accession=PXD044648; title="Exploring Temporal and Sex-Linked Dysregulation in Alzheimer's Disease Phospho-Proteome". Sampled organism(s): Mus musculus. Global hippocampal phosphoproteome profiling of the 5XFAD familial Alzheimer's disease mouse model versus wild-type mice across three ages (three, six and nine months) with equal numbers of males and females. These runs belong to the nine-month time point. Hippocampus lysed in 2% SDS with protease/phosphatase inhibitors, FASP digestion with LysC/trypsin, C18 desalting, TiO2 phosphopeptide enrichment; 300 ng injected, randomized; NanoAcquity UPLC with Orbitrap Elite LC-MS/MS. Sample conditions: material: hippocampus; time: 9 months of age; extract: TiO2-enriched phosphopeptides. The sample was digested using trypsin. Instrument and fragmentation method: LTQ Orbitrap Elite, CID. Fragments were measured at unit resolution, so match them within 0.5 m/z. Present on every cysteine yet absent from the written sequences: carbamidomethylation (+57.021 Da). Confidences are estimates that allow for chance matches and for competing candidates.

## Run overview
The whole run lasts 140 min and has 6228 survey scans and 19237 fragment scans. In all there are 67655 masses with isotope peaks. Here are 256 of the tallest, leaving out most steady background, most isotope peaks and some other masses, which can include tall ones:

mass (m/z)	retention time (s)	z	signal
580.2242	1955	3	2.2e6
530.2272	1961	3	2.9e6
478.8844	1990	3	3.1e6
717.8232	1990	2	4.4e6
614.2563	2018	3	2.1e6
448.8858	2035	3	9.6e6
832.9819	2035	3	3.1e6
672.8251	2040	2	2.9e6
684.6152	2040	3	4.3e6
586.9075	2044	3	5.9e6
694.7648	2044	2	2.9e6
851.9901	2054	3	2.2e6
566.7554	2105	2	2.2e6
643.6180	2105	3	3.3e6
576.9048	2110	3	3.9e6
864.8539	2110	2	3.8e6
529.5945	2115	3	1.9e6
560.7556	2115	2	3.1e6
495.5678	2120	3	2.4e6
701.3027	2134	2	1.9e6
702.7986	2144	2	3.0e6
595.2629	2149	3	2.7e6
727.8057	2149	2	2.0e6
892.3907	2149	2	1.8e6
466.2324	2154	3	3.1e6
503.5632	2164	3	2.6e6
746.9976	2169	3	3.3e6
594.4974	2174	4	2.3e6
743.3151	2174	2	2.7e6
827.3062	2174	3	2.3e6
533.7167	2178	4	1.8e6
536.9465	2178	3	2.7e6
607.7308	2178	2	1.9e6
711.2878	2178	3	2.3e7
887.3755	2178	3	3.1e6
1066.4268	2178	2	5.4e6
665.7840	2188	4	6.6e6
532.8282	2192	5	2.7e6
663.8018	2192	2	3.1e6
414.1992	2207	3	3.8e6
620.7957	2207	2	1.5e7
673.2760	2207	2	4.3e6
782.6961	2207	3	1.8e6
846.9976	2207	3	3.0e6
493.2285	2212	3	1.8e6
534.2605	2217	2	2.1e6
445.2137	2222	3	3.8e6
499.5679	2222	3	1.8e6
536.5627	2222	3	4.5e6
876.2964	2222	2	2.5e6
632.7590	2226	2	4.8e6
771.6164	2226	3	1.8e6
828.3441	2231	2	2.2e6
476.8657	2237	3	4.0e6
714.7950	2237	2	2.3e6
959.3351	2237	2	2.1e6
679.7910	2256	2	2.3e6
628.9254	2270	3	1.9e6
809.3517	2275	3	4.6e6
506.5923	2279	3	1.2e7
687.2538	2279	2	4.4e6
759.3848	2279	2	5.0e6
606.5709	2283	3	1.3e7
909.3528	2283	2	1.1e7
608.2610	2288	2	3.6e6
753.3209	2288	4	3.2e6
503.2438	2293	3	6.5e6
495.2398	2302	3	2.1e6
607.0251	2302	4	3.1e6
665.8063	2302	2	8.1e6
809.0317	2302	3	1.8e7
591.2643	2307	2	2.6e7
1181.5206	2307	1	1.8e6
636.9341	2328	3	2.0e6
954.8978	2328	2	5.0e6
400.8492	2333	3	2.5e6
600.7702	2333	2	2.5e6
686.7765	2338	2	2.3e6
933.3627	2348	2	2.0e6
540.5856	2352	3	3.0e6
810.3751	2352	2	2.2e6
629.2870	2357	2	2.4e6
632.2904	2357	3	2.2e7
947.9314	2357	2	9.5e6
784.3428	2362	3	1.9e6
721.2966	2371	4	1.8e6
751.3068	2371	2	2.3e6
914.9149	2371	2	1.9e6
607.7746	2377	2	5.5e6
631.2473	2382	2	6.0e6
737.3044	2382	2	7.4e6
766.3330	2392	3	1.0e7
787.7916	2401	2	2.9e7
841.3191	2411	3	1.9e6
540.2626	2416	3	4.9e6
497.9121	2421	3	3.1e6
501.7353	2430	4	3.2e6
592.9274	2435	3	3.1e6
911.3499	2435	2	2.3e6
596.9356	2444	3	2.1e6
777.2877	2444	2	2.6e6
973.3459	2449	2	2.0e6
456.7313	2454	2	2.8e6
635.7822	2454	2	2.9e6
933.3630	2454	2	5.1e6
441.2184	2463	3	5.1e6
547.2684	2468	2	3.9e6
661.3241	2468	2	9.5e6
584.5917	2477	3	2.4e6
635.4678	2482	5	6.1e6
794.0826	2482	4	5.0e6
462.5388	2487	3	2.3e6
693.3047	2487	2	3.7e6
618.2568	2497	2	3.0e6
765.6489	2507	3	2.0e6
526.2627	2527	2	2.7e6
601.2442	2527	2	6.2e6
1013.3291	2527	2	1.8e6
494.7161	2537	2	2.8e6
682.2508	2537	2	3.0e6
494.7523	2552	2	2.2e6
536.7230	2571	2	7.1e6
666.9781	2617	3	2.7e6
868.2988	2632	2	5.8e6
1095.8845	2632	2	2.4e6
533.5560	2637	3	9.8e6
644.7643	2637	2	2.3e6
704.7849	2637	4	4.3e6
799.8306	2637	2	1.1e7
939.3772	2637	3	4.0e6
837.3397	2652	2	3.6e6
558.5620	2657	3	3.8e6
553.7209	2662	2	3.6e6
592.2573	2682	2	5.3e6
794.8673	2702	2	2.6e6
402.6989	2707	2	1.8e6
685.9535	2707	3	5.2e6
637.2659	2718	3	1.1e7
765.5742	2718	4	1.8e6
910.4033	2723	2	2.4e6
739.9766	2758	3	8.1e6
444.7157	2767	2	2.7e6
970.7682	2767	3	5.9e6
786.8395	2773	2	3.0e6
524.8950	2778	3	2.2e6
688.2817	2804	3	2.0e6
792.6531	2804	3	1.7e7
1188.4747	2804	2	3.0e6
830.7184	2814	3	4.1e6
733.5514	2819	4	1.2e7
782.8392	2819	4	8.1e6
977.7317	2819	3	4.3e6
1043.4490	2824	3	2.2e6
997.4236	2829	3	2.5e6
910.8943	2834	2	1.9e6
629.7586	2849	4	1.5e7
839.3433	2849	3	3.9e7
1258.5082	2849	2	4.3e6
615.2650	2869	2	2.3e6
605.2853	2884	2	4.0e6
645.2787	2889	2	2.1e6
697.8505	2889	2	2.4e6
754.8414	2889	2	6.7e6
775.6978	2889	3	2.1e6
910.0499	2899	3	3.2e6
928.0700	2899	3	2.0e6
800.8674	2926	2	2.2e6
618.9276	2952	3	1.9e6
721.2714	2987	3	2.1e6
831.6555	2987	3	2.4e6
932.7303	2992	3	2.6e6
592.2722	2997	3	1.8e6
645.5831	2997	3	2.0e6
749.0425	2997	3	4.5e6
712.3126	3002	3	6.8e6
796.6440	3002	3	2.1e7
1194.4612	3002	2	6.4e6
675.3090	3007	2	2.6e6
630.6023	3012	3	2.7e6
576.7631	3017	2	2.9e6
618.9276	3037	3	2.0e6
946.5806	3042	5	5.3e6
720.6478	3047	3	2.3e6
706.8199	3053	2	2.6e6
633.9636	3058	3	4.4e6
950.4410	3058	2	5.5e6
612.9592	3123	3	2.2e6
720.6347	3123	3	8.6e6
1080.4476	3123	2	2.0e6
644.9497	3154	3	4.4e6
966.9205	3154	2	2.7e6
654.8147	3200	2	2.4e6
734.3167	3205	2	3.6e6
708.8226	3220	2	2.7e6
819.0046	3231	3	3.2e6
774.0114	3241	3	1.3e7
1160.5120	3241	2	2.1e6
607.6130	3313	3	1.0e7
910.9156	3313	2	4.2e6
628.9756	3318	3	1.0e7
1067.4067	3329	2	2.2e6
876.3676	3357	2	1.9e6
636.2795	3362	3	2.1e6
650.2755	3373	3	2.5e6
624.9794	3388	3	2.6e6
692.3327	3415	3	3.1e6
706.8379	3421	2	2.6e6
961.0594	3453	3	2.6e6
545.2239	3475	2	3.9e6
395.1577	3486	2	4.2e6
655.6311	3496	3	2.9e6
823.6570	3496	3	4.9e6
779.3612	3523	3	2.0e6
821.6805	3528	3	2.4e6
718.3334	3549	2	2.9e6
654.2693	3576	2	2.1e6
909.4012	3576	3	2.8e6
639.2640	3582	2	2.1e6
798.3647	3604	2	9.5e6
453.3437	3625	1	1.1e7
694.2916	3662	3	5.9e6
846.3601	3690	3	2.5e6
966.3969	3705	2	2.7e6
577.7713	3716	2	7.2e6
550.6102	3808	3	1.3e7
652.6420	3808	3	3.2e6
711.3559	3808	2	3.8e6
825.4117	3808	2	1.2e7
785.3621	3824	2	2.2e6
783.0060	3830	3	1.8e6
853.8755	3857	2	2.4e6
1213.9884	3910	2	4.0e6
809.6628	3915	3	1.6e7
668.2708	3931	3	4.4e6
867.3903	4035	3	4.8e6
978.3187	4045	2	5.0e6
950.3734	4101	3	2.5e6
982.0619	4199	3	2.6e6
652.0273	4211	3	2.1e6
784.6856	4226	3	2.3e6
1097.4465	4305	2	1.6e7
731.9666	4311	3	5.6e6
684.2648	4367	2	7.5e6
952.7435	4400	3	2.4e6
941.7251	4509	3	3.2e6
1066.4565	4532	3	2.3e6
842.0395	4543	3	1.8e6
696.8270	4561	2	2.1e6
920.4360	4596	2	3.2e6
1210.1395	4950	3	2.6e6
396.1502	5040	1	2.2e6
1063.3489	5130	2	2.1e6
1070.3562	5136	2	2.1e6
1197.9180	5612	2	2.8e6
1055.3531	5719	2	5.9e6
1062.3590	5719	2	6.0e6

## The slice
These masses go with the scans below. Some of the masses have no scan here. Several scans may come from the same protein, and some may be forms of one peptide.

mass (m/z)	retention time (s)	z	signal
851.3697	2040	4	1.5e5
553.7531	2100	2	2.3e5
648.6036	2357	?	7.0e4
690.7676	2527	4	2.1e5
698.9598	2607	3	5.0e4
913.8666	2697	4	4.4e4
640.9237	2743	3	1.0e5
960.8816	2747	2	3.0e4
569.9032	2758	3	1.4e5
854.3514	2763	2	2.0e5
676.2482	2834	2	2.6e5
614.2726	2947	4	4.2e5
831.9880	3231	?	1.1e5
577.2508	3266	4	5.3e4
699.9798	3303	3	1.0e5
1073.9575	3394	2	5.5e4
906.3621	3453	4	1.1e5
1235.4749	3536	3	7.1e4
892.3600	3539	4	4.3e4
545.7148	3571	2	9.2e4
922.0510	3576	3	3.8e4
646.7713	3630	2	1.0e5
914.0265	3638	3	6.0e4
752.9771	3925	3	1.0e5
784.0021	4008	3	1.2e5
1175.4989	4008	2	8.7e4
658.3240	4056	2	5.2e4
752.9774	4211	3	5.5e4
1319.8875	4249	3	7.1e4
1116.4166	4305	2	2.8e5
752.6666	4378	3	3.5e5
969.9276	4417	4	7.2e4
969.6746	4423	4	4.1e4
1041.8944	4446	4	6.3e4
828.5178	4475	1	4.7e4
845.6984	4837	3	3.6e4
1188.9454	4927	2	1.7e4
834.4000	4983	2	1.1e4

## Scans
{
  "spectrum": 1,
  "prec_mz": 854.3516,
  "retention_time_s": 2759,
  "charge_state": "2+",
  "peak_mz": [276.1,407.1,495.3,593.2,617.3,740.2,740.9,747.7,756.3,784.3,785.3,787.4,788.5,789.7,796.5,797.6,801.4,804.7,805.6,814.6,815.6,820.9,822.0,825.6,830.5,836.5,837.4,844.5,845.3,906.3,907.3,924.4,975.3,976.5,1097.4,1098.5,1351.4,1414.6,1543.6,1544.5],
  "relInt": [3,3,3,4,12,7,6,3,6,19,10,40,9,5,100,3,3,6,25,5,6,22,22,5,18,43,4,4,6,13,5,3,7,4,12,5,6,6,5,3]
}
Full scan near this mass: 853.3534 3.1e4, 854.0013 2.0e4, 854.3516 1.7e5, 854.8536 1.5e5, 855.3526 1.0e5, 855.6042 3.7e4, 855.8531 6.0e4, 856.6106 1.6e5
Peptide call: EVKSS[+79.9663]PSES[+79.9663]PLMEK
Confidence in the match: good
Alternative assignments: EVKS[+79.9663]SPSES[+79.9663]PLMEK [speculative]
The peaks do not settle the modification site.
Labelled peaks for the leading candidate:
prec-H3PO4(2+): 805.6
y6: 784.3
b8-H2O: 906.3
y9: 1097.4
y5: 617.3
y6 13C: 785.3
y12(2+): 740.2
y11: 1351.4
prec-H2O(2+): 845.3
b12-H2O: 1414.6
b13-H2O: 1543.6
y9 13C: 1098.5
b5-H2O: 593.2
y3: 407.1
b8: 924.4
y2: 276.1

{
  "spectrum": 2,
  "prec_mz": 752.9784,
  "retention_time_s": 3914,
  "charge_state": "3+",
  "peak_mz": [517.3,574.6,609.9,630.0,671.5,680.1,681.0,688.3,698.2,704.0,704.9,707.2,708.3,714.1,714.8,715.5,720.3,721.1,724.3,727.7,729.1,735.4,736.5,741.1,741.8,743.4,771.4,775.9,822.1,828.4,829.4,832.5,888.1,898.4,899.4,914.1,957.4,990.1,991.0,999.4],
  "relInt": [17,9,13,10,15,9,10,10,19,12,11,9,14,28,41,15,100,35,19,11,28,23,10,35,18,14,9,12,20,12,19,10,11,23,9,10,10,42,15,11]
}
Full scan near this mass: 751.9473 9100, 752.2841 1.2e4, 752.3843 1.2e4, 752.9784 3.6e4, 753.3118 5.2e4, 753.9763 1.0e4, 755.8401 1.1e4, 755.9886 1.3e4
Peptide call: DYGEELRS[+79.9663]PMTSLT[+79.9663]PGESK
Confidence in the match: fair
Alternative assignments: DYGEELRS[+79.9663]PMTS[+79.9663]LTPGESK [speculative]
The peaks do not settle the modification site.
Labelled peaks for the leading candidate:
prec-H3PO4(3+): 720.3
y17(2+): 990.1
y18(3+) or b12-H2O(2+): 714.8
y8: 898.4
b14-H3PO4(2+): 822.1
y6: 698.2
y5: 517.3
y13(2+): 775.9
y9: 999.4
y14(2+): 832.5
b10(2+): 630.0
y8 13C: 899.4
b6: 707.2

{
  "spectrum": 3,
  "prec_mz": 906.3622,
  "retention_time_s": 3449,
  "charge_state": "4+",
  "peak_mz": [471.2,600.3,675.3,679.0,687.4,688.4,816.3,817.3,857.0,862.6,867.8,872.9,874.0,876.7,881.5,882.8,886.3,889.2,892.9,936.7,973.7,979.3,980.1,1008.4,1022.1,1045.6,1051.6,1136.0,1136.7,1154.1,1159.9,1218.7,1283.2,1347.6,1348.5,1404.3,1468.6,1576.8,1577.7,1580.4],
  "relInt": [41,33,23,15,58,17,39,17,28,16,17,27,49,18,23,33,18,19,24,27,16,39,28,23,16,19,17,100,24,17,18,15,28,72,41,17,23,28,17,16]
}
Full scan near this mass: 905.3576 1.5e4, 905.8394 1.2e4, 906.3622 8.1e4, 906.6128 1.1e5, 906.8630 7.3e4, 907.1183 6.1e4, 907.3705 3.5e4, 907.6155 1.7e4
Peptide call: EADEEDS[+79.9663]DEETSYPERSEQEEELESEPGVAK
Confidence in the match: speculative
Alternative assignments: EADEEDSDEETS[+79.9663]YPERSEQEEELESEPGVAK [speculative]; EADEEDSDEET[+79.9663]SYPERSEQEEELESEPGVAK [speculative]; EADEEDSDEETSY[+79.9663]PERSEQEEELESEPGVAK [speculative]
The peaks do not settle the modification site.
Labelled peaks for the leading candidate:
b22(2+): 1347.6
y7: 687.4
y5: 471.2
y8: 816.3
y6: 600.3
b26(2+): 1576.8
b21(2+): 1283.2
b24(2+): 1468.6
b19(2+): 1154.1
y8 13C: 817.3
y7 13C: 688.4
b23(2+): 1404.3
y17(2+): 973.7
y18(2+): 1022.1
b13: 1580.4
b20(2+): 1218.7

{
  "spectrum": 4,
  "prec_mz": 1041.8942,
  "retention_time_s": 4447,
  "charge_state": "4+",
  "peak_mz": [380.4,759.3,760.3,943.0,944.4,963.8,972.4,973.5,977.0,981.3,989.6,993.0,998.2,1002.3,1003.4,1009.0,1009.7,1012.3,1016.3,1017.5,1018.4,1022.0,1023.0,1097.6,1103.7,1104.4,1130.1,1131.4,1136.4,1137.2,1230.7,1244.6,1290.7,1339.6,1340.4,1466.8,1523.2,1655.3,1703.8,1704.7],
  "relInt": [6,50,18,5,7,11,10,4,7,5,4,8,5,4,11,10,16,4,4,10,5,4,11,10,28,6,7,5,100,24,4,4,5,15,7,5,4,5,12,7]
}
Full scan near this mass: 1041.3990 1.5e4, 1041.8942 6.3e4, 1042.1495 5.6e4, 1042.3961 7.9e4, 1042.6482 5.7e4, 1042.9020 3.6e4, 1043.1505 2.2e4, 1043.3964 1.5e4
Peptide call: not identified

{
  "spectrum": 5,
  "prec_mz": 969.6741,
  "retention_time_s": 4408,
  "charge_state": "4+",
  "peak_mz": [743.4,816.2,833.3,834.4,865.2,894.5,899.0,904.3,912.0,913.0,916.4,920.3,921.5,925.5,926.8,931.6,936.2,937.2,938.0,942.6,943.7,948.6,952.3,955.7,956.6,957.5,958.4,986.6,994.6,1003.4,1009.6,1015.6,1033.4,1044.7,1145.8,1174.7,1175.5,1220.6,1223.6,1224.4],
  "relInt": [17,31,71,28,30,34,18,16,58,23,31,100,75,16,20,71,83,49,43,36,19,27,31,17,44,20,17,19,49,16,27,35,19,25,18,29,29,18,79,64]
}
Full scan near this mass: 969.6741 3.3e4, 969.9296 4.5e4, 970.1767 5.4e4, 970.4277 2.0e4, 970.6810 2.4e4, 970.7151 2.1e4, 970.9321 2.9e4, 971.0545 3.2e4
Peptide call: APS[+79.9663]PEPPTEEVAAETNSTPDDLEAQDALSPETTEEK
Confidence in the match: tentative
Alternative assignments: APSPEPPT[+79.9663]EEVAAETNSTPDDLEAQDALSPETTEEK [speculative]
The peaks do not settle the modification site.
Labelled peaks for the leading candidate:
y8: 920.3
y8 13C: 921.5
y7: 833.3
y18(2+): 994.6
y7 13C: 834.4
y9: 1033.4
b23-H2O(2+): 1220.6
y21(2+): 1145.8

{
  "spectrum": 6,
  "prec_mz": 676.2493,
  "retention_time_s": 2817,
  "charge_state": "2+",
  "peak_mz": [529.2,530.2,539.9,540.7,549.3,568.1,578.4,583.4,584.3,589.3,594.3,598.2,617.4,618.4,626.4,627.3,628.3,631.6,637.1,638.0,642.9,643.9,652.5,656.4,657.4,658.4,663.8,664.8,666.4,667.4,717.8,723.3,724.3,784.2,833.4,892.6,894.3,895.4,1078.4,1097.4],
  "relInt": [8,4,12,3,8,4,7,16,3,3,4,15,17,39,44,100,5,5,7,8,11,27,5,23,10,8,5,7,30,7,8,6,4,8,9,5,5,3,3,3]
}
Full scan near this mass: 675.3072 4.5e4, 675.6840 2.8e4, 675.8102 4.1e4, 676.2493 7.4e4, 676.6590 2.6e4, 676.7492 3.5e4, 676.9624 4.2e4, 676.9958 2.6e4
Compared with scan 1, this peptide measures about 356.20 Da lighter. Shared peaks include that scan's y5, y6 and y9. Shifted by that mass: that scan's b8 to 568.1 (b5 here).
Peptide call: SS[+79.9663]PSES[+79.9663]PLMEK
Confidence in the match: fair
Alternative assignments: S[+79.9663]SPSES[+79.9663]PLMEK [speculative]; SSPS[+79.9663]ES[+79.9663]PLMEK [speculative]
The peaks do not settle the modification site.
Labelled peaks for the leading candidate:
prec-H3PO4(2+): 627.3
y5: 617.4
y6: 784.2
y9(2+): 549.3
b6-H3PO4: 637.1
b5: 568.1
y9: 1097.4

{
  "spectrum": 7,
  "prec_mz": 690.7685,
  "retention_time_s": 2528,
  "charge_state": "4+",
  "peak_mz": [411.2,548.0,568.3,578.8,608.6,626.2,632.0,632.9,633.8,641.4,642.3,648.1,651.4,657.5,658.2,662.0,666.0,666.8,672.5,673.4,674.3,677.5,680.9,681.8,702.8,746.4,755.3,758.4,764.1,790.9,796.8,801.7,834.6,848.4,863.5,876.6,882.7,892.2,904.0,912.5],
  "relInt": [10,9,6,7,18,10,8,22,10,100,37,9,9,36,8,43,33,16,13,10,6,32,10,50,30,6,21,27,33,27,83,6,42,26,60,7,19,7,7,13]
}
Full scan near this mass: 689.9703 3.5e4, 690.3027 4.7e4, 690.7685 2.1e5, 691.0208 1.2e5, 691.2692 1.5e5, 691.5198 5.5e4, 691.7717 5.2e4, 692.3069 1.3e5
Peptide call: N[+0.9840]GSLDS[+79.9663]PGKQDAEDEEDEEDEKDK
Confidence in the match: good
Labelled peaks:
y20(3+): 796.8
y22(3+): 863.5
y21(3+): 834.6
b15-H3PO4(2+): 764.1
y18(3+): 702.8
y13(2+): 790.9
y14(2+): 848.4
y12(2+): 755.3
y23(3+): 882.7
y15(2+): 912.5
b12(2+): 626.2
y16(3+): 651.4
y7: 892.2

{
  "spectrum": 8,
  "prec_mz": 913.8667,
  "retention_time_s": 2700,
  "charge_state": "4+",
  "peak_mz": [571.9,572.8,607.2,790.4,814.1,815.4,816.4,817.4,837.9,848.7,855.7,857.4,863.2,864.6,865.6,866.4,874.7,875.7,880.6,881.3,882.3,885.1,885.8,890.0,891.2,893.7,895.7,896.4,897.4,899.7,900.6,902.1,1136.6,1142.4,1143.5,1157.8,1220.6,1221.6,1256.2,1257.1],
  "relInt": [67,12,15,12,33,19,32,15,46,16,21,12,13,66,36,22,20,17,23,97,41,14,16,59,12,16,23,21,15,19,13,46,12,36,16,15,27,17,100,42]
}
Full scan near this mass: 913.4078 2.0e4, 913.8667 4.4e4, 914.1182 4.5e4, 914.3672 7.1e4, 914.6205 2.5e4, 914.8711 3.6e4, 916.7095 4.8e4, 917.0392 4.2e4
Peptide call: [-17.0265]-QRSDDES[+79.9663]PSTSSGSSDADQRDPAAPEPEEQEER
Confidence in the match: tentative
Alternative assignments: [-17.0265]-QRS[+79.9663]DDESPSTSSGSSDADQRDPAAPEPEEQEER [speculative]
The peaks do not settle the modification site.
Labelled peaks for the leading candidate:
b24(2+): 1256.2
b7: 881.3
y9(2+): 571.9
b24(3+): 837.9
b7 13C: 882.3
y9: 1142.4
b23(3+): 814.1
b23(2+): 1220.6
y9 13C: 1143.5
b7-H2O: 863.2
b21(2+): 1136.6
b22(3+): 790.4

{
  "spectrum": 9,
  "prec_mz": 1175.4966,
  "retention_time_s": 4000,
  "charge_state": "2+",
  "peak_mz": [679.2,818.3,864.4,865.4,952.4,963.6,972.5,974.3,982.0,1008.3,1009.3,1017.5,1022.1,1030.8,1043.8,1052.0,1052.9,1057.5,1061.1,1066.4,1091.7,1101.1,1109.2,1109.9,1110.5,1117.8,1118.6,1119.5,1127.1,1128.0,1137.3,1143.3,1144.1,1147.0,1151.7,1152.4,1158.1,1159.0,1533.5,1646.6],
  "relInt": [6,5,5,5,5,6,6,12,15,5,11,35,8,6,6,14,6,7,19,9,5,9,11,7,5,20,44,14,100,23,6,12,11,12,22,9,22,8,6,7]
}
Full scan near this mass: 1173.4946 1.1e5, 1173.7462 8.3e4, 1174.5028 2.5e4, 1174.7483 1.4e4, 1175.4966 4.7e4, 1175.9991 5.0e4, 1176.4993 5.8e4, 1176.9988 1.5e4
Peptide call: AHNLQDGQLS[+79.9663]DTGDLGEDIASN
Confidence in the match: fair
Alternative assignments: AHNLQDGQLSDT[+79.9663]GDLGEDIASN [speculative]
The peaks do not settle the modification site.
Labelled peaks for the leading candidate:
b6: 679.2
y10-H2O: 972.5
y8: 818.3
b8: 864.4

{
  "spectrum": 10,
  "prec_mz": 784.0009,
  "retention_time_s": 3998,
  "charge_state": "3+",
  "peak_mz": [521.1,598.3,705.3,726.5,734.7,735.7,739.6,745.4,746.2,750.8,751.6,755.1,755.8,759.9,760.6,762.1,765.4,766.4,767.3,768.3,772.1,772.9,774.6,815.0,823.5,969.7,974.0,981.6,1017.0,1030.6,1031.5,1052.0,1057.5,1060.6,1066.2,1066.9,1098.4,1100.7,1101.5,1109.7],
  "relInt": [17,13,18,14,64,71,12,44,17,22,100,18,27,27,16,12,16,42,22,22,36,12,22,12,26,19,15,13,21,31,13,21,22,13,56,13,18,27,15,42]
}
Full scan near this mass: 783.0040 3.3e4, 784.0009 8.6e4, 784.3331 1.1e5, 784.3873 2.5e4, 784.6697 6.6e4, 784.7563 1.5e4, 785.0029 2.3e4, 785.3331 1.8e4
Peptide call: AHNLQDGQLS[+79.9663]DTGDLGEDIASN
Confidence in the match: tentative
Alternative assignments: AHNLQDGQLSDT[+79.9663]GDLGEDIASN [speculative]
The peaks do not settle the modification site.
Labelled peaks for the leading candidate:
prec-H3PO4(3+): 751.6
b20(2+): 1066.2
b21(2+): 1109.7
b19(2+): 1030.6
b21-H2O(2+): 1100.7
b15(2+): 823.5
b15-H3PO4(2+): 774.6
b20-H3PO4(2+): 1017.0
y7: 705.3
b18(2+): 974.0
b19-H3PO4(2+): 981.6
b21-H3PO4(2+): 1060.6

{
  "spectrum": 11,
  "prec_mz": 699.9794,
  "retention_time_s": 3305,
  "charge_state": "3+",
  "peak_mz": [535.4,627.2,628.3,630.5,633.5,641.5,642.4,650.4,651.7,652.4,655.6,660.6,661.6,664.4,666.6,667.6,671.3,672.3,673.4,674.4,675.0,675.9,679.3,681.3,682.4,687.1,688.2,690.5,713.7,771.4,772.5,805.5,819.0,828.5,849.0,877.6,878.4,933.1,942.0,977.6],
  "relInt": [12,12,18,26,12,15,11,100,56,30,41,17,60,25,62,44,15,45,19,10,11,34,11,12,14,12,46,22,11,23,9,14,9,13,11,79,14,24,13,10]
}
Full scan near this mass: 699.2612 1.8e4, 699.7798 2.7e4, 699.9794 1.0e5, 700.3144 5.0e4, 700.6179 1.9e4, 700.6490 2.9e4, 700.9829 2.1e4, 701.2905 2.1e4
Peptide call: GSAEGSS[+79.9663]DEEGKLVIDEPAK
Confidence in the match: fair
Alternative assignments: GSAEGS[+79.9663]SDEEGKLVIDEPAK [speculative]
The peaks do not settle the modification site.
Labelled peaks for the leading candidate:
y16(2+): 877.6
y6: 672.3
b13(2+) or y12(2+): 664.4
y7: 771.4
y6 13C: 673.4
y14(2+): 805.5
y17(2+): 942.0
y10(2+): 535.4
y15(2+): 849.0
y18(2+): 977.6
y7 13C: 772.5

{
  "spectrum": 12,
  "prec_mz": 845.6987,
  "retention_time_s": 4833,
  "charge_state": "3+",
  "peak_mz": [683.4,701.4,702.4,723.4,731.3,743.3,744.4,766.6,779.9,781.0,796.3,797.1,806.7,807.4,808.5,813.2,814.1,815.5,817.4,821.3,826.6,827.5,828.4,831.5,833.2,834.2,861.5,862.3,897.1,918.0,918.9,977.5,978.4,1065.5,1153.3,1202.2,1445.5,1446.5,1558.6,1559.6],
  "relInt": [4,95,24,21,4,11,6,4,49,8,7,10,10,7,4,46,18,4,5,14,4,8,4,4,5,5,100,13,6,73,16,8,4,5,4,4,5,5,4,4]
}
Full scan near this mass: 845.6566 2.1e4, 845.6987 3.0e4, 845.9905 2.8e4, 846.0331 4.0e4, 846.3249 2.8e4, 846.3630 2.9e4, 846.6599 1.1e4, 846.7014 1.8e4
Peptide call: [-17.0265]-QNS[+79.9663]ATERADS[+79.9663]IEIYIPEAQTR
Confidence in the match: fair
Alternative assignments: [-17.0265]-QNS[+79.9663]AT[+79.9663]ERADSIEIYIPEAQTR [speculative]; [-17.0265]-QNSAT[+79.9663]ERADS[+79.9663]IEIYIPEAQTR [speculative]
The peaks do not settle the modification site.
Labelled peaks for the leading candidate:
b14(2+): 861.5
y6: 701.4
b15(2+): 918.0
b13(2+): 779.9
prec-H3PO4(3+): 813.2
y6 13C: 702.4
b12(2+): 723.4
y8: 977.5
b12: 1445.5
b12 13C: 1446.5
b7-NH3: 833.2
y8 13C: 978.4
b13 13C: 1559.6
y6-H2O: 683.4
b13: 1558.6

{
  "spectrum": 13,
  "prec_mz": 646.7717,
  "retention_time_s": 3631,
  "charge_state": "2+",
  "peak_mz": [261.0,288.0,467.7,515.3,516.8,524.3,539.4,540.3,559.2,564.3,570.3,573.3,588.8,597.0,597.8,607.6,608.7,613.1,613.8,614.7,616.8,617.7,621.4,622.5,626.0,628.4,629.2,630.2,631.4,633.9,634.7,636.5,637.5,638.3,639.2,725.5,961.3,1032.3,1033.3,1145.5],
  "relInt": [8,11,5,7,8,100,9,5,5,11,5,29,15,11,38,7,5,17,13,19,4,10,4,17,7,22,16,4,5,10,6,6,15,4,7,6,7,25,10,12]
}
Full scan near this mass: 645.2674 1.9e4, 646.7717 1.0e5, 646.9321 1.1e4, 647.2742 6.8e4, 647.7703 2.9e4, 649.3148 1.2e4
Peptide call: RVSS[+79.9663]GSCFALE
Confidence in the match: speculative
Alternative assignments: RVS[+79.9663]SGSCFALE [speculative]; RVSSGS[+79.9663]CFALE [speculative]
The peaks do not settle the modification site.
Labelled peaks for the leading candidate:
b10-H3PO4(2+): 524.3
prec-H3PO4(2+): 597.8
b10(2+): 573.3
b9: 1032.3
prec-H2O(2+): 637.5
b10: 1145.5
b9 13C: 1033.3
y2: 261.0
b9(2+): 516.8
b8: 961.3
y5: 639.2
b9-H3PO4(2+): 467.7

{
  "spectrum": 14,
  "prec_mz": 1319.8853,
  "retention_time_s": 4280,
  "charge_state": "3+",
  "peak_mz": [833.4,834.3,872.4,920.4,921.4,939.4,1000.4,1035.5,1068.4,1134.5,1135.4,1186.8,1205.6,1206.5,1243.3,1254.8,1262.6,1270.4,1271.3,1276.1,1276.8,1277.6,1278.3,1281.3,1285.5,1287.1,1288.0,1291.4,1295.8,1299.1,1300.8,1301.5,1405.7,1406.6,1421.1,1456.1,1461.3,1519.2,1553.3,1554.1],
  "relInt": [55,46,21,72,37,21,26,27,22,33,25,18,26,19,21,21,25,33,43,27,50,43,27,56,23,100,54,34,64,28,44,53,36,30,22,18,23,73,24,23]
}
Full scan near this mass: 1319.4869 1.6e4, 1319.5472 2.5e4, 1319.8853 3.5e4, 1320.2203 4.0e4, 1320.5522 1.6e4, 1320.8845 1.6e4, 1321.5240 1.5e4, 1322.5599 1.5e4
Peptide call: APSPEPPTEEVAAETNST[+79.9663]PDDLEAQDALS[+79.9663]PETTEEK isolated at M+2
Confidence in the match: speculative
Alternative assignments: APSPEPPTEEVAAETNS[+79.9663]TPDDLEAQDALS[+79.9663]PETTEEK isolated at M+2 [speculative]
The peaks do not settle the modification site.
Labelled peaks for the leading candidate:
y7: 833.4
b14: 1405.7
b11: 1134.5
b14 13C: 1406.6
b10: 1035.5
y22(2+): 1276.1
b12: 1205.6
y8: 1000.4
b11 13C: 1135.4
b29-H2O(2+): 1553.3
y26(2+): 1461.3
b12 13C: 1206.5

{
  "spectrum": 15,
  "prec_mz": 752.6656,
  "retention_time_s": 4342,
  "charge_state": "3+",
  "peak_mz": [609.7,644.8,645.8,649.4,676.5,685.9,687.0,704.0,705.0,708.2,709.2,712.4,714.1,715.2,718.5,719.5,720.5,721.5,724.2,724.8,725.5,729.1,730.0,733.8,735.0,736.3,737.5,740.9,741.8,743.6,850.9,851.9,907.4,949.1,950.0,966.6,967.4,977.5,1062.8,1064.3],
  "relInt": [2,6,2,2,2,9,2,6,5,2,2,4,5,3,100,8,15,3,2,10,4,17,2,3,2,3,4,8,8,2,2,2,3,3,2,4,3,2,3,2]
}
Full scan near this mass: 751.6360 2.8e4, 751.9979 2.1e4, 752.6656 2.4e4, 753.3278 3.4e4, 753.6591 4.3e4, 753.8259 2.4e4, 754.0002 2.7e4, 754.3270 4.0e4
Peptide call: no confident match

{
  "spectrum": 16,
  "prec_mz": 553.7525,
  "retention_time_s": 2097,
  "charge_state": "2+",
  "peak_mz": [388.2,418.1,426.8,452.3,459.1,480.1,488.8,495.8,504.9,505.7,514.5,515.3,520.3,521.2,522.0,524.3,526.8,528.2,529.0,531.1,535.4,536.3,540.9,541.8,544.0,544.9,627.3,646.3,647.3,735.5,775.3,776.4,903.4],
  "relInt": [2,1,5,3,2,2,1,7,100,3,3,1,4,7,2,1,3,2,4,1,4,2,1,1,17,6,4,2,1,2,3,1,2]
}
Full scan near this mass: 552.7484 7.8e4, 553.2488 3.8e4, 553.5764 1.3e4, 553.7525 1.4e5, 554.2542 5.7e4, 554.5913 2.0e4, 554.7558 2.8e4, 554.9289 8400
Peptide call: SS[+79.9663]PQPAAAAAR
Confidence in the match: fair
Alternative assignments: S[+79.9663]SPQPAAAAAR [speculative]
The peaks do not settle the modification site.
Labelled peaks for the leading candidate:
prec-H3PO4(2+): 504.9
y9(2+): 426.8
y7: 627.3

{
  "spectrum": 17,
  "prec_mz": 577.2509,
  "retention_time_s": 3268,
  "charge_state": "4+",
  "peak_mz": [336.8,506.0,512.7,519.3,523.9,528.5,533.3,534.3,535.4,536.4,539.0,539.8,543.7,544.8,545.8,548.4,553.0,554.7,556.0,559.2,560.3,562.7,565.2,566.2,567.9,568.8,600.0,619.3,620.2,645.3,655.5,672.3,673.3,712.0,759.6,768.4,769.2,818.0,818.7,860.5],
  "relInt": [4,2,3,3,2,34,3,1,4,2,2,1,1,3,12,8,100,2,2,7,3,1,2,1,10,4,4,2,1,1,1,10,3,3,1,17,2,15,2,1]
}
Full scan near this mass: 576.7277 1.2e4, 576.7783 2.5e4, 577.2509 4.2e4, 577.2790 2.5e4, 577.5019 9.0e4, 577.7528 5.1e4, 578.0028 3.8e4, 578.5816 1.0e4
Peptide call: KGS[+79.9663]AEGSS[+79.9663]DEEGKLVIDEPAK
Confidence in the match: speculative
Alternative assignments: KGS[+79.9663]AEGS[+79.9663]SDEEGKLVIDEPAK [speculative]; KGSAEGS[+79.9663]S[+79.9663]DEEGKLVIDEPAK [speculative]
The peaks do not settle the modification site.
Labelled peaks for the leading candidate:
prec-H3PO4(4+): 553.0
b14(2+): 768.4
b15(2+): 818.0
b10-H2O(2+) or b15(3+): 545.8
y6: 672.3
y5: 559.2
y11(2+): 600.0
y10(2+): 535.4
y6(2+): 336.8
y6 13C: 673.3
b13(2+): 712.0
y5 13C: 560.3
b10(2+): 554.7

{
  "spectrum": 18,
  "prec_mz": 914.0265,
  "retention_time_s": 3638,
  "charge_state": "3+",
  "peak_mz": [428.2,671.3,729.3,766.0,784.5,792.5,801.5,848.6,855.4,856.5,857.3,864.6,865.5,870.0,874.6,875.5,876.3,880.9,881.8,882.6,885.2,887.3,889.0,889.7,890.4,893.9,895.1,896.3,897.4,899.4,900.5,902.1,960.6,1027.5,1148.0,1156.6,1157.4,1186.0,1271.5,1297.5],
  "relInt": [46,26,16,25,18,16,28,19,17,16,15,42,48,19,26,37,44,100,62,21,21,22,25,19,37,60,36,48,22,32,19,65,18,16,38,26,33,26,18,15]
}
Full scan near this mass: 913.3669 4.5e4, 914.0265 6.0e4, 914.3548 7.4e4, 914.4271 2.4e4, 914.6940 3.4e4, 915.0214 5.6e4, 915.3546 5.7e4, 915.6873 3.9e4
Peptide call: EKS[+79.9663]S[+79.9663]DDTTDAQMDEQDLNEPLAK
Confidence in the match: speculative
Alternative assignments: EKSS[+79.9663]DDTT[+79.9663]DAQMDEQDLNEPLAK [speculative]; EKS[+79.9663]SDDTT[+79.9663]DAQMDEQDLNEPLAK [speculative]; EKS[+79.9663]SDDT[+79.9663]TDAQMDEQDLNEPLAK [speculative]
The peaks do not settle the modification site.
Labelled peaks for the leading candidate:
prec-H3PO4(3+): 880.9
y4: 428.2
b19-H2O(2+): 1148.0
y8: 899.4
y14(2+): 801.5
y10 or b20-H3PO4(2+): 1156.6
y6: 671.3
y13(2+): 766.0
y8 13C: 900.5
y7: 784.5
y11: 1271.5
y14-H2O(2+) or b13(2+): 792.5
y9: 1027.5

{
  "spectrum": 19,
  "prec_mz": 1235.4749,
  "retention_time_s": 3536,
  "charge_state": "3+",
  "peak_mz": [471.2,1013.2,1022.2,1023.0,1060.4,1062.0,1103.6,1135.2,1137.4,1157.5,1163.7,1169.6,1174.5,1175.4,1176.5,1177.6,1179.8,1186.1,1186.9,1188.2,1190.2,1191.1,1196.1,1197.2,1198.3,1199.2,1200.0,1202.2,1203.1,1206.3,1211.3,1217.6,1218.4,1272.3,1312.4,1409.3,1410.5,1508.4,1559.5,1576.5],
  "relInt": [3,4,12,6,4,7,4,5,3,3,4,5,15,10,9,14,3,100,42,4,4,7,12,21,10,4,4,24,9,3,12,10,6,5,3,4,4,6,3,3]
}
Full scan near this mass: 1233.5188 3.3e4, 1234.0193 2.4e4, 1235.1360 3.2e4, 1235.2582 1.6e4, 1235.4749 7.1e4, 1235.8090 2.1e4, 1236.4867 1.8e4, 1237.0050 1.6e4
Peptide call: EADEEDS[+79.9663]DEETS[+79.9663]YPERSEQEEELESEPGVAK isolated at M+2
Confidence in the match: speculative
Alternative assignments: EADEEDS[+79.9663]DEETSYPERSEQEEELES[+79.9663]EPGVAK isolated at M+2 [speculative]; EADEEDS[+79.9663]DEET[+79.9663]SYPERSEQEEELESEPGVAK isolated at M+2 [speculative]
The peaks do not settle the modification site.
Labelled peaks for the leading candidate:
prec-H3PO4(3+): 1202.2
b10-H2O: 1211.3
y18(2+) or b16(2+): 1022.2
b24(2+): 1508.4
y11-H2O: 1169.6
y19(2+): 1103.6
b11-H2O: 1312.4
y5: 471.2

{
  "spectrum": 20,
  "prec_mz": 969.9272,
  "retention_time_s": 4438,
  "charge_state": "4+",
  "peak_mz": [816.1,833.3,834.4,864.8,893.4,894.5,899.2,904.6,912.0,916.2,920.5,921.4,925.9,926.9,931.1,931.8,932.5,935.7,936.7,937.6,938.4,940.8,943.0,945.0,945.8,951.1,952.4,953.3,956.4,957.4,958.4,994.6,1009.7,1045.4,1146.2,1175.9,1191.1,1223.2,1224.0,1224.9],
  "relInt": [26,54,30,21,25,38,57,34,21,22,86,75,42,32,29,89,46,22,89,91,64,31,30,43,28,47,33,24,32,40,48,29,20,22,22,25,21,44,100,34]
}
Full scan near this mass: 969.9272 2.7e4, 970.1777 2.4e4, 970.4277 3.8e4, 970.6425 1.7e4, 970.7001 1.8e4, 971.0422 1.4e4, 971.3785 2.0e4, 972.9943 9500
Peptide call: APS[+79.9663]PEPPTEEVAAETNSTPDDLEAQDALSPETTEEK isolated at M+1
Confidence in the match: tentative
Alternative assignments: APSPEPPT[+79.9663]EEVAAETNSTPDDLEAQDALSPETTEEK isolated at M+1 [speculative]
The peaks do not settle the modification site.
Labelled peaks for the leading candidate:
y8: 920.5
y7: 833.3
y7 13C: 834.4
y18(2+): 994.6
y19(2+): 1045.4

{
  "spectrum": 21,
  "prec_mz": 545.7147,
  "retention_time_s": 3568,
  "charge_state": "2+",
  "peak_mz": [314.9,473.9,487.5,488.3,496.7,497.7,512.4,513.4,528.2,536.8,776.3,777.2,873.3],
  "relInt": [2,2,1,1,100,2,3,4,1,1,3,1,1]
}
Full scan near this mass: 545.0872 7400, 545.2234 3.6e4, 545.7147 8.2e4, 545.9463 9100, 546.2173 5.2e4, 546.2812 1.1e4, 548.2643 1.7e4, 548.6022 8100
Peptide call: no peptide assigned

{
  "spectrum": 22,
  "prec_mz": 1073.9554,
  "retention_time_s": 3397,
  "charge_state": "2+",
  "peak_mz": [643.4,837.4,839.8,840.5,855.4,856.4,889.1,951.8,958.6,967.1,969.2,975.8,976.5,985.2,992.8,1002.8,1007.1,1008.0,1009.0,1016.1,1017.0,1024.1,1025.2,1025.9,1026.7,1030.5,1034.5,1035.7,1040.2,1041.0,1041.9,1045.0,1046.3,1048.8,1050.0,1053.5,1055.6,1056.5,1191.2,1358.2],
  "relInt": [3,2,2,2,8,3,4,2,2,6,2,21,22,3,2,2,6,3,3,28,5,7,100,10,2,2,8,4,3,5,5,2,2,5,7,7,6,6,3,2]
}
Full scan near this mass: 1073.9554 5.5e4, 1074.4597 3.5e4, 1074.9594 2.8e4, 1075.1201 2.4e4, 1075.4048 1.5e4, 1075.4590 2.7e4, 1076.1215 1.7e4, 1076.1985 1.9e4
Peptide call: GSLIS[+79.9663]TDS[+79.9663]GNSLPDRNPEK
Confidence in the match: speculative
Alternative assignments: GS[+79.9663]LISTDS[+79.9663]GNSLPDRNPEK [speculative]; GSLIS[+79.9663]TDSGNS[+79.9663]LPDRNPEK [speculative]; GSLIS[+79.9663]T[+79.9663]DSGNSLPDRNPEK [speculative]
The peaks do not settle the modification site.
Labelled peaks for the leading candidate:
prec-H3PO4(2+): 1025.2
y7: 855.4
y9: 1055.6
y15(2+): 889.1
y7 13C: 856.4
y5: 643.4

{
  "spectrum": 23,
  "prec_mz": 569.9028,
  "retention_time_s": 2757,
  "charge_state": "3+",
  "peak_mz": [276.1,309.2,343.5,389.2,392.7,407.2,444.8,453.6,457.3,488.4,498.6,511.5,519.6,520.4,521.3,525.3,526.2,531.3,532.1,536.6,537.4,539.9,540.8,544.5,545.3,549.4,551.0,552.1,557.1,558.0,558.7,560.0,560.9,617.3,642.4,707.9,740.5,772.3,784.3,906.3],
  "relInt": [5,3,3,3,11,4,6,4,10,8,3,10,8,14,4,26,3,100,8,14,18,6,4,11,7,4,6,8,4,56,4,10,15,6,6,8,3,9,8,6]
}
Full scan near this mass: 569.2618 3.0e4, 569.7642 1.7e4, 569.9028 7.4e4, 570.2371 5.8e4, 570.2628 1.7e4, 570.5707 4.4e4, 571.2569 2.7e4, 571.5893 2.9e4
The same neutral mass as scan 1, in a different charge state and at about the same time. The peaks in common include scan 1's y2, y3, y5, y6 and y12(2+).
Peptide call: EVKSS[+79.9663]PSES[+79.9663]PLMEK
Confidence in the match: fair
Alternative assignments: EVKS[+79.9663]SPSES[+79.9663]PLMEK [speculative]; EVKSSPS[+79.9663]ES[+79.9663]PLMEK [speculative]
The peaks do not settle the modification site.
Labelled peaks for the leading candidate:
y4: 520.4
y6(2+): 392.7
y7(2+): 457.3
b13-H2O(2+): 772.3
b12-H2O(2+): 707.9
y6: 784.3
y5: 617.3
b8-H2O: 906.3
y2: 276.1
y4 13C: 521.3
y9(2+): 549.4
y3: 407.2
y5(2+): 309.2
y12(2+): 740.5

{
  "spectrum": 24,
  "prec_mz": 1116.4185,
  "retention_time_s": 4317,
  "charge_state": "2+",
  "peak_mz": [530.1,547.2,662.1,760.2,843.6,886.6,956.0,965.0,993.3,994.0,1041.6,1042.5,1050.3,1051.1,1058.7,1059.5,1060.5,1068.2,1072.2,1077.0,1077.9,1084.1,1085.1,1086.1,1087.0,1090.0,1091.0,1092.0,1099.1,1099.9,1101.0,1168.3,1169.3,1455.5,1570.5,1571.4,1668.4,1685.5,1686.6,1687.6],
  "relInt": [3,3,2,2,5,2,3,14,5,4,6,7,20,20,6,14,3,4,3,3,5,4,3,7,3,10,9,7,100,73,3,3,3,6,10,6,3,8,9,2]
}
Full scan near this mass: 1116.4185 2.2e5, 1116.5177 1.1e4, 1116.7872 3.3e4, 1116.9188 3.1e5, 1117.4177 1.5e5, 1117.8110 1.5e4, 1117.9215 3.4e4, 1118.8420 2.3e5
Peptide call: no peptide assigned

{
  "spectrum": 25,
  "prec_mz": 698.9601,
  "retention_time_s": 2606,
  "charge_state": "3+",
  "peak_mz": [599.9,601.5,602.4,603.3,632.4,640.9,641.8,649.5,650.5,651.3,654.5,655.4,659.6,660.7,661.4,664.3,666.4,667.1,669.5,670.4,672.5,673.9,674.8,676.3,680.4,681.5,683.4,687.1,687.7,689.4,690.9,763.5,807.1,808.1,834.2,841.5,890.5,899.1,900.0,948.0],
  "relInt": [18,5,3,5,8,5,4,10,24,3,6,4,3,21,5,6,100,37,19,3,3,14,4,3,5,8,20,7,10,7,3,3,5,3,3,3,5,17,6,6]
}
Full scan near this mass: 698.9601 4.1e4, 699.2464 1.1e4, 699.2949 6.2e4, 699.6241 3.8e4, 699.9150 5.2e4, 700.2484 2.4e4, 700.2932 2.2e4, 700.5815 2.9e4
Peptide call: AEDS[+79.9663]SEGHEEEVLGGRGEK
Confidence in the match: fair
Alternative assignments: AEDSS[+79.9663]EGHEEEVLGGRGEK [speculative]
The peaks do not settle the modification site.
Labelled peaks for the leading candidate:
prec-H3PO4(3+): 666.4
b18(3+): 650.5
y17-H3PO4(2+): 899.1
y6: 603.3

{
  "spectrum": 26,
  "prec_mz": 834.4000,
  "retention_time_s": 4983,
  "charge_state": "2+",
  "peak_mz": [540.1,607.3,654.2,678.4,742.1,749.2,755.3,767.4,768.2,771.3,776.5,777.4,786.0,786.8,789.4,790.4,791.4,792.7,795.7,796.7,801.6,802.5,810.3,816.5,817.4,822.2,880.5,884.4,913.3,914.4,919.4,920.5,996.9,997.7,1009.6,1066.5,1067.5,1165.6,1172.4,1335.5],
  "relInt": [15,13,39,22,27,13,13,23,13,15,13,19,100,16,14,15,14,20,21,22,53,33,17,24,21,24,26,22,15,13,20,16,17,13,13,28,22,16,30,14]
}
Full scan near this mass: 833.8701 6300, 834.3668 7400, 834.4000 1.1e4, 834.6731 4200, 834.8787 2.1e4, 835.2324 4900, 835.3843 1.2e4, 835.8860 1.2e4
Peptide call: DSDGQVFGALASEPFK
Confidence in the match: good
Labelled peaks:
y10: 1066.5
y10 13C: 1067.5
y6: 678.4
y9: 919.4
y11: 1165.6
b8-NH3: 789.4
y5: 607.3
b7: 749.2

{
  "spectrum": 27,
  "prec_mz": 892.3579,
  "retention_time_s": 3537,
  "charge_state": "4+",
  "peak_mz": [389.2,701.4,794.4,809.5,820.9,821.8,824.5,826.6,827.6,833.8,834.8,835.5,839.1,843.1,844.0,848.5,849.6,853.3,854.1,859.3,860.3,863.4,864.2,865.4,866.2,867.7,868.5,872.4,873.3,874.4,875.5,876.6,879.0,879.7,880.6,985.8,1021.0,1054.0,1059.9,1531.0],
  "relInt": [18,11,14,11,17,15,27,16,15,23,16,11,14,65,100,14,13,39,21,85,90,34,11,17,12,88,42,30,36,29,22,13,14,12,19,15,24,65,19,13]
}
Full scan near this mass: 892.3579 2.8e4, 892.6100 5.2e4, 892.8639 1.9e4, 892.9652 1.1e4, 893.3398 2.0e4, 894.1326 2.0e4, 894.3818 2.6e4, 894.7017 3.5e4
Peptide call: unknown

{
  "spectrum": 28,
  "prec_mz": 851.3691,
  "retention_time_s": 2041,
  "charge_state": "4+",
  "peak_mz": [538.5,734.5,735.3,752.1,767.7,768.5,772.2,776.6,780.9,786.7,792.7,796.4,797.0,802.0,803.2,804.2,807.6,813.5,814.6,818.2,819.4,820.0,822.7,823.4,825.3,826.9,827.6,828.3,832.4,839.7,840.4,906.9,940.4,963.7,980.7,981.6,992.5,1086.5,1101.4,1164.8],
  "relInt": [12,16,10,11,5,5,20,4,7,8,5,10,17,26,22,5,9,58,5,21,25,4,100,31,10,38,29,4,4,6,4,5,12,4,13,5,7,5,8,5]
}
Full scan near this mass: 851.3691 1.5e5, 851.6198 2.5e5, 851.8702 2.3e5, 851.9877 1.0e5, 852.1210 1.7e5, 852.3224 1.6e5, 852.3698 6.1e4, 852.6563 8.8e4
Peptide call: SDQSSTEDS[+79.9663]GKPTGGNSGKPTGGDSGKPTEAGSNK
Confidence in the match: speculative
Alternative assignments: S[+79.9663]DQSSTEDSGKPTGGNSGKPTGGDSGKPTEAGSNK [speculative]; SDQSSTEDSGKPTGGNS[+79.9663]GKPTGGDSGKPTEAGSNK [speculative]; SDQS[+79.9663]STEDSGKPTGGNSGKPTGGDSGKPTEAGSNK [speculative]
The peaks do not settle the modification site.
Labelled peaks for the leading candidate:
prec-H3PO4(4+): 826.9
y24(3+): 734.5
y11(2+) or y17-H2O(3+): 538.5
y16(2+): 752.1
y26(3+): 796.4
y24(2+): 1101.4
b8-H2O: 832.4

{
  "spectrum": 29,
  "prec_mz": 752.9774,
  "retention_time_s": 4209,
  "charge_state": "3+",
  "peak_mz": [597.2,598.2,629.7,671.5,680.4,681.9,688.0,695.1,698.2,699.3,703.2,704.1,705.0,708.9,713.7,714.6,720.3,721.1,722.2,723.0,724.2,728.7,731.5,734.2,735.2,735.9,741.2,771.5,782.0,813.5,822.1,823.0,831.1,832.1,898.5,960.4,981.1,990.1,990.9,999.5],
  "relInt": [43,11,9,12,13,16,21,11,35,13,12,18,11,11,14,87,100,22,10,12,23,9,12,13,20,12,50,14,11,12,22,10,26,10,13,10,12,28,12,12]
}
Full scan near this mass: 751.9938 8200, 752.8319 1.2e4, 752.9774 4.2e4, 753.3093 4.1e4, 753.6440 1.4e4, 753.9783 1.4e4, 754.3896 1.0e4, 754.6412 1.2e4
Peptide call: DYGEELRS[+79.9663]PMTSLTPGES[+79.9663]K
Confidence in the match: fair
Labelled peaks:
prec-H3PO4(3+): 720.3
y18(3+) or b12-H2O(2+): 714.6
y5: 597.2
y6: 698.2
y17(2+): 990.1
b14(2+): 831.1
y6 13C: 699.3
y8: 898.5
b11(2+): 680.4
b13-H3PO4(2+): 731.5
y9: 999.5
y5 13C: 598.2
b14-H3PO4(2+): 782.0
b10(2+): 629.7

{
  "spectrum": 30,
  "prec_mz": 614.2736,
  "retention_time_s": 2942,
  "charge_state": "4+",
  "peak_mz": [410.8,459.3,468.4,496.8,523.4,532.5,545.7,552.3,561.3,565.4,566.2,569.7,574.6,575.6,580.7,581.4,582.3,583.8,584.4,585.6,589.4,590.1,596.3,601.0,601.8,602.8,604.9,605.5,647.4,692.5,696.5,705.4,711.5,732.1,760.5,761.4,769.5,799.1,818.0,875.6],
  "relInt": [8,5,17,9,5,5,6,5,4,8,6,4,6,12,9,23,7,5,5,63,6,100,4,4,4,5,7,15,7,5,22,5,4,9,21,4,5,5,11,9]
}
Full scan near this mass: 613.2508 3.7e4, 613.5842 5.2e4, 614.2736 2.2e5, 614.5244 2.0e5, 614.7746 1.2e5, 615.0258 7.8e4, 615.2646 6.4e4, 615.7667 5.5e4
Peptide call: LQHTGPADDGATRS[+79.9663]PSIDS[+79.9663]IQK
Confidence in the match: speculative
Alternative assignments: LQHTGPADDGATRS[+79.9663]PS[+79.9663]IDSIQK [speculative]; LQHTGPADDGAT[+79.9663]RS[+79.9663]PSIDSIQK [speculative]; LQHTGPADDGATRSPS[+79.9663]IDS[+79.9663]IQK [speculative]
The peaks do not settle the modification site.
Labelled peaks for the leading candidate:
prec-H3PO4(4+): 590.1
y11(2+): 696.5
y13(2+): 760.5
b9(2+): 468.4
y14(2+): 818.0
y12(2+): 732.1
b10(2+) or b14(3+): 496.8
y15(2+): 875.6
y11-H3PO4(2+): 647.4
b7: 705.4
y13-H3PO4(2+): 711.5

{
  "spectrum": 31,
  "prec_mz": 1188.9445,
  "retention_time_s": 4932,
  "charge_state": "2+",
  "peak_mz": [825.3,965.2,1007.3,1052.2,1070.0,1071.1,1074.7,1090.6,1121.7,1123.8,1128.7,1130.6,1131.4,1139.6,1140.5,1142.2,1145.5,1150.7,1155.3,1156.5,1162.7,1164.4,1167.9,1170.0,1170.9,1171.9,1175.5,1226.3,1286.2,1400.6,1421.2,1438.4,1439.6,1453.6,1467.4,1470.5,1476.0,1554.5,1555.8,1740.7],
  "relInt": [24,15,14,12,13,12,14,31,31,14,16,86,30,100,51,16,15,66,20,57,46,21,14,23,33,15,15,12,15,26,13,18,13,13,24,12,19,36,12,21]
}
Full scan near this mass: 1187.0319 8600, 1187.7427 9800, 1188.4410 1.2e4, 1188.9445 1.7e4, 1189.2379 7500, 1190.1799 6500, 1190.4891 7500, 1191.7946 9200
Peptide call: SGMSSWWSSDDNLDS[+79.9663]DSTYR isolated at M+1
Confidence in the match: tentative
Alternative assignments: SGMSSWWSSDDNLDSDS[+79.9663]TYR isolated at M+1 [speculative]; SGMSSWWSSDDNLDSDST[+79.9663]YR isolated at M+1 [speculative]
The peaks do not settle the modification site.
Labelled peaks for the leading candidate:
prec-H3PO4(2+): 1139.6
y9: 1150.7
y13: 1554.5
y12: 1467.4
y7-H3PO4: 825.3
y14: 1740.7
y16(2+): 1007.3
b13: 1453.6
b11: 1226.3

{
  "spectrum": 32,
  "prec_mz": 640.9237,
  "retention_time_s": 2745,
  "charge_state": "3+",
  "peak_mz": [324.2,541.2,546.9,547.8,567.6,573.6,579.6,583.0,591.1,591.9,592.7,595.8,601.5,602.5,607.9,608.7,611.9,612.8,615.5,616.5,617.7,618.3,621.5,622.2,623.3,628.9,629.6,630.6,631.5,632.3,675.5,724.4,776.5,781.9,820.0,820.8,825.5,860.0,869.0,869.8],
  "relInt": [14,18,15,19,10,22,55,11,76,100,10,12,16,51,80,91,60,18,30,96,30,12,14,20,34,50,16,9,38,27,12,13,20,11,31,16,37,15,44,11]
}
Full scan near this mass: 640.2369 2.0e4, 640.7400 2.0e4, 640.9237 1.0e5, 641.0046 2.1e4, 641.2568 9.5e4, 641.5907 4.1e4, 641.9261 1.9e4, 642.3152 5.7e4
Peptide call: SPSSDS[+79.9663]WTCADASTGRR
Confidence in the match: good
Labelled peaks:
prec-H3PO4(3+): 608.7
y16(3+): 611.9
b11-H2O(2+): 628.9
y15(2+): 869.0
y14(2+): 825.5
y15-H3PO4(2+): 820.0
y14-H3PO4(2+): 776.5
y10(2+): 547.8
y6(2+): 324.2
y12(2+): 724.4
y12-H3PO4(2+): 675.5
y13(2+): 781.9

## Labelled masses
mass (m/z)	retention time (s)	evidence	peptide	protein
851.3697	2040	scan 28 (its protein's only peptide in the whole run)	SDQSSTEDS[+79.9663]GKPTGGNSGKPTGGDSGKPTEAGSNK (only a guess)	Tgoln1, if the peptide is right (rests on one peptide)
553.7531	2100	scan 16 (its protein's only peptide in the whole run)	SS[+79.9663]PQPAAAAAR (site uncertain)	RIKEN cDNA B630019K06 gene (Q7TNS5) (rests on one peptide)
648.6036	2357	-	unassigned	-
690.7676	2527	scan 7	N[+0.9840]GSLDS[+79.9663]PGKQDAEDEEDEEDEKDK	Nudc
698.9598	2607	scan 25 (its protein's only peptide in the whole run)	AEDS[+79.9663]SEGHEEEVLGGRGEK (site uncertain)	Ptprn (rests on one peptide)
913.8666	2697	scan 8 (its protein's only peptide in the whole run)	[-17.0265]-QRSDDES[+79.9663]PSTSSGSSDADQRDPAAPEPEEQEER (only a guess)	Ube2e3, if the peptide is right (rests on one peptide)
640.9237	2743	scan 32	SPSSDS[+79.9663]WTCADASTGRR	Arfgap1
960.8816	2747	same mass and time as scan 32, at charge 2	SPSSDS[+79.9663]WTCADASTGRR	Arfgap1
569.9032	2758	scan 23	EVKSS[+79.9663]PSES[+79.9663]PLMEK (site uncertain)	Slc20a1
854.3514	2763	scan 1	EVKSS[+79.9663]PSES[+79.9663]PLMEK (site uncertain)	Slc20a1
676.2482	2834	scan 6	SS[+79.9663]PSES[+79.9663]PLMEK (site uncertain)	Slc20a1
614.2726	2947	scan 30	LQHTGPADDGATRS[+79.9663]PSIDS[+79.9663]IQK (site uncertain)	Pkp4
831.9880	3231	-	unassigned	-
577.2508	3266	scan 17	KGS[+79.9663]AEGSS[+79.9663]DEEGKLVIDEPAK (site uncertain)	Hdgf
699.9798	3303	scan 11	GSAEGSS[+79.9663]DEEGKLVIDEPAK (site uncertain)	Hdgf
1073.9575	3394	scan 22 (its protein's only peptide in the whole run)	GSLIS[+79.9663]TDS[+79.9663]GNSLPDRNPEK (only a guess)	Dock9, if the peptide is right (rests on one peptide)
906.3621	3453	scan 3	EADEEDS[+79.9663]DEETSYPERSEQEEELESEPGVAK (site uncertain)	Mtres1
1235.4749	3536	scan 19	EADEEDS[+79.9663]DEETS[+79.9663]YPERSEQEEELESEPGVAK isolated at M+2 (only a guess)	Mtres1, if the peptide is right
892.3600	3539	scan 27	unassigned	-
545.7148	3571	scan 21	unassigned	-
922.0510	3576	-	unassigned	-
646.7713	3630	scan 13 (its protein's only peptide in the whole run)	RVSS[+79.9663]GSCFALE (site uncertain)	Mtch1 (rests on one peptide)
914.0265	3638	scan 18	EKS[+79.9663]S[+79.9663]DDTTDAQMDEQDLNEPLAK (only a guess)	Slmap, if the peptide is right
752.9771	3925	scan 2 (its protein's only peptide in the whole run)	DYGEELRS[+79.9663]PMTSLT[+79.9663]PGESK (uncertain)	Syt11, if the peptide is right (rests on one peptide)
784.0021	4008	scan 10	AHNLQDGQLS[+79.9663]DTGDLGEDIASN (site uncertain)	Kif21a
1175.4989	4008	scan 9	AHNLQDGQLS[+79.9663]DTGDLGEDIASN (site uncertain)	Kif21a
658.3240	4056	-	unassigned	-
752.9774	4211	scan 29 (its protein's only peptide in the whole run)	DYGEELRS[+79.9663]PMTSLTPGES[+79.9663]K (uncertain)	Syt11, if the peptide is right (rests on one peptide)
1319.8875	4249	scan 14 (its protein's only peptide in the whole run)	APSPEPPTEEVAAETNST[+79.9663]PDDLEAQDALS[+79.9663]PETTEEK isolated at M+2 (only a guess)	Nckipsd, if the peptide is right (rests on one peptide)
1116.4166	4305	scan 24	unassigned	-
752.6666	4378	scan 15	unassigned	-
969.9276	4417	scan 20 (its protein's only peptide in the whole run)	APS[+79.9663]PEPPTEEVAAETNSTPDDLEAQDALSPETTEEK isolated at M+1 (only a guess)	Nckipsd, if the peptide is right (rests on one peptide)
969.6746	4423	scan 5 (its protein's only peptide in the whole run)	APS[+79.9663]PEPPTEEVAAETNSTPDDLEAQDALSPETTEEK (only a guess)	Nckipsd, if the peptide is right (rests on one peptide)
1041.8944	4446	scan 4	unassigned	-
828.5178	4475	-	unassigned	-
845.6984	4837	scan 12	[-17.0265]-QNS[+79.9663]ATERADS[+79.9663]IEIYIPEAQTR (site uncertain)	Dlgap2
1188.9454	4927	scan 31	SGMSSWWSSDDNLDS[+79.9663]DSTYR isolated at M+1 (site uncertain)	Dlgap2
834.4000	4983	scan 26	DSDGQVFGALASEPFK	Oxr1

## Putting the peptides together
- Scans 1, 6 and 23: 2 peptides of Sodium-dependent phosphate transporter 1 (Slc20a1, Q61609). These scans cover residues 265-278 of its 681 residues.
- Scans 11 and 17: 2 peptides of Hepatoma-derived growth factor (Hdgf, P51859). These scans cover residues 126-146 of its 237 residues.
- Scans 12 and 31: 2 peptides of Disks large-associated protein 2 (Dlgap2, Q8BJ42). These scans cover residues 294-313 and 1038-1058 of its 1059 residues.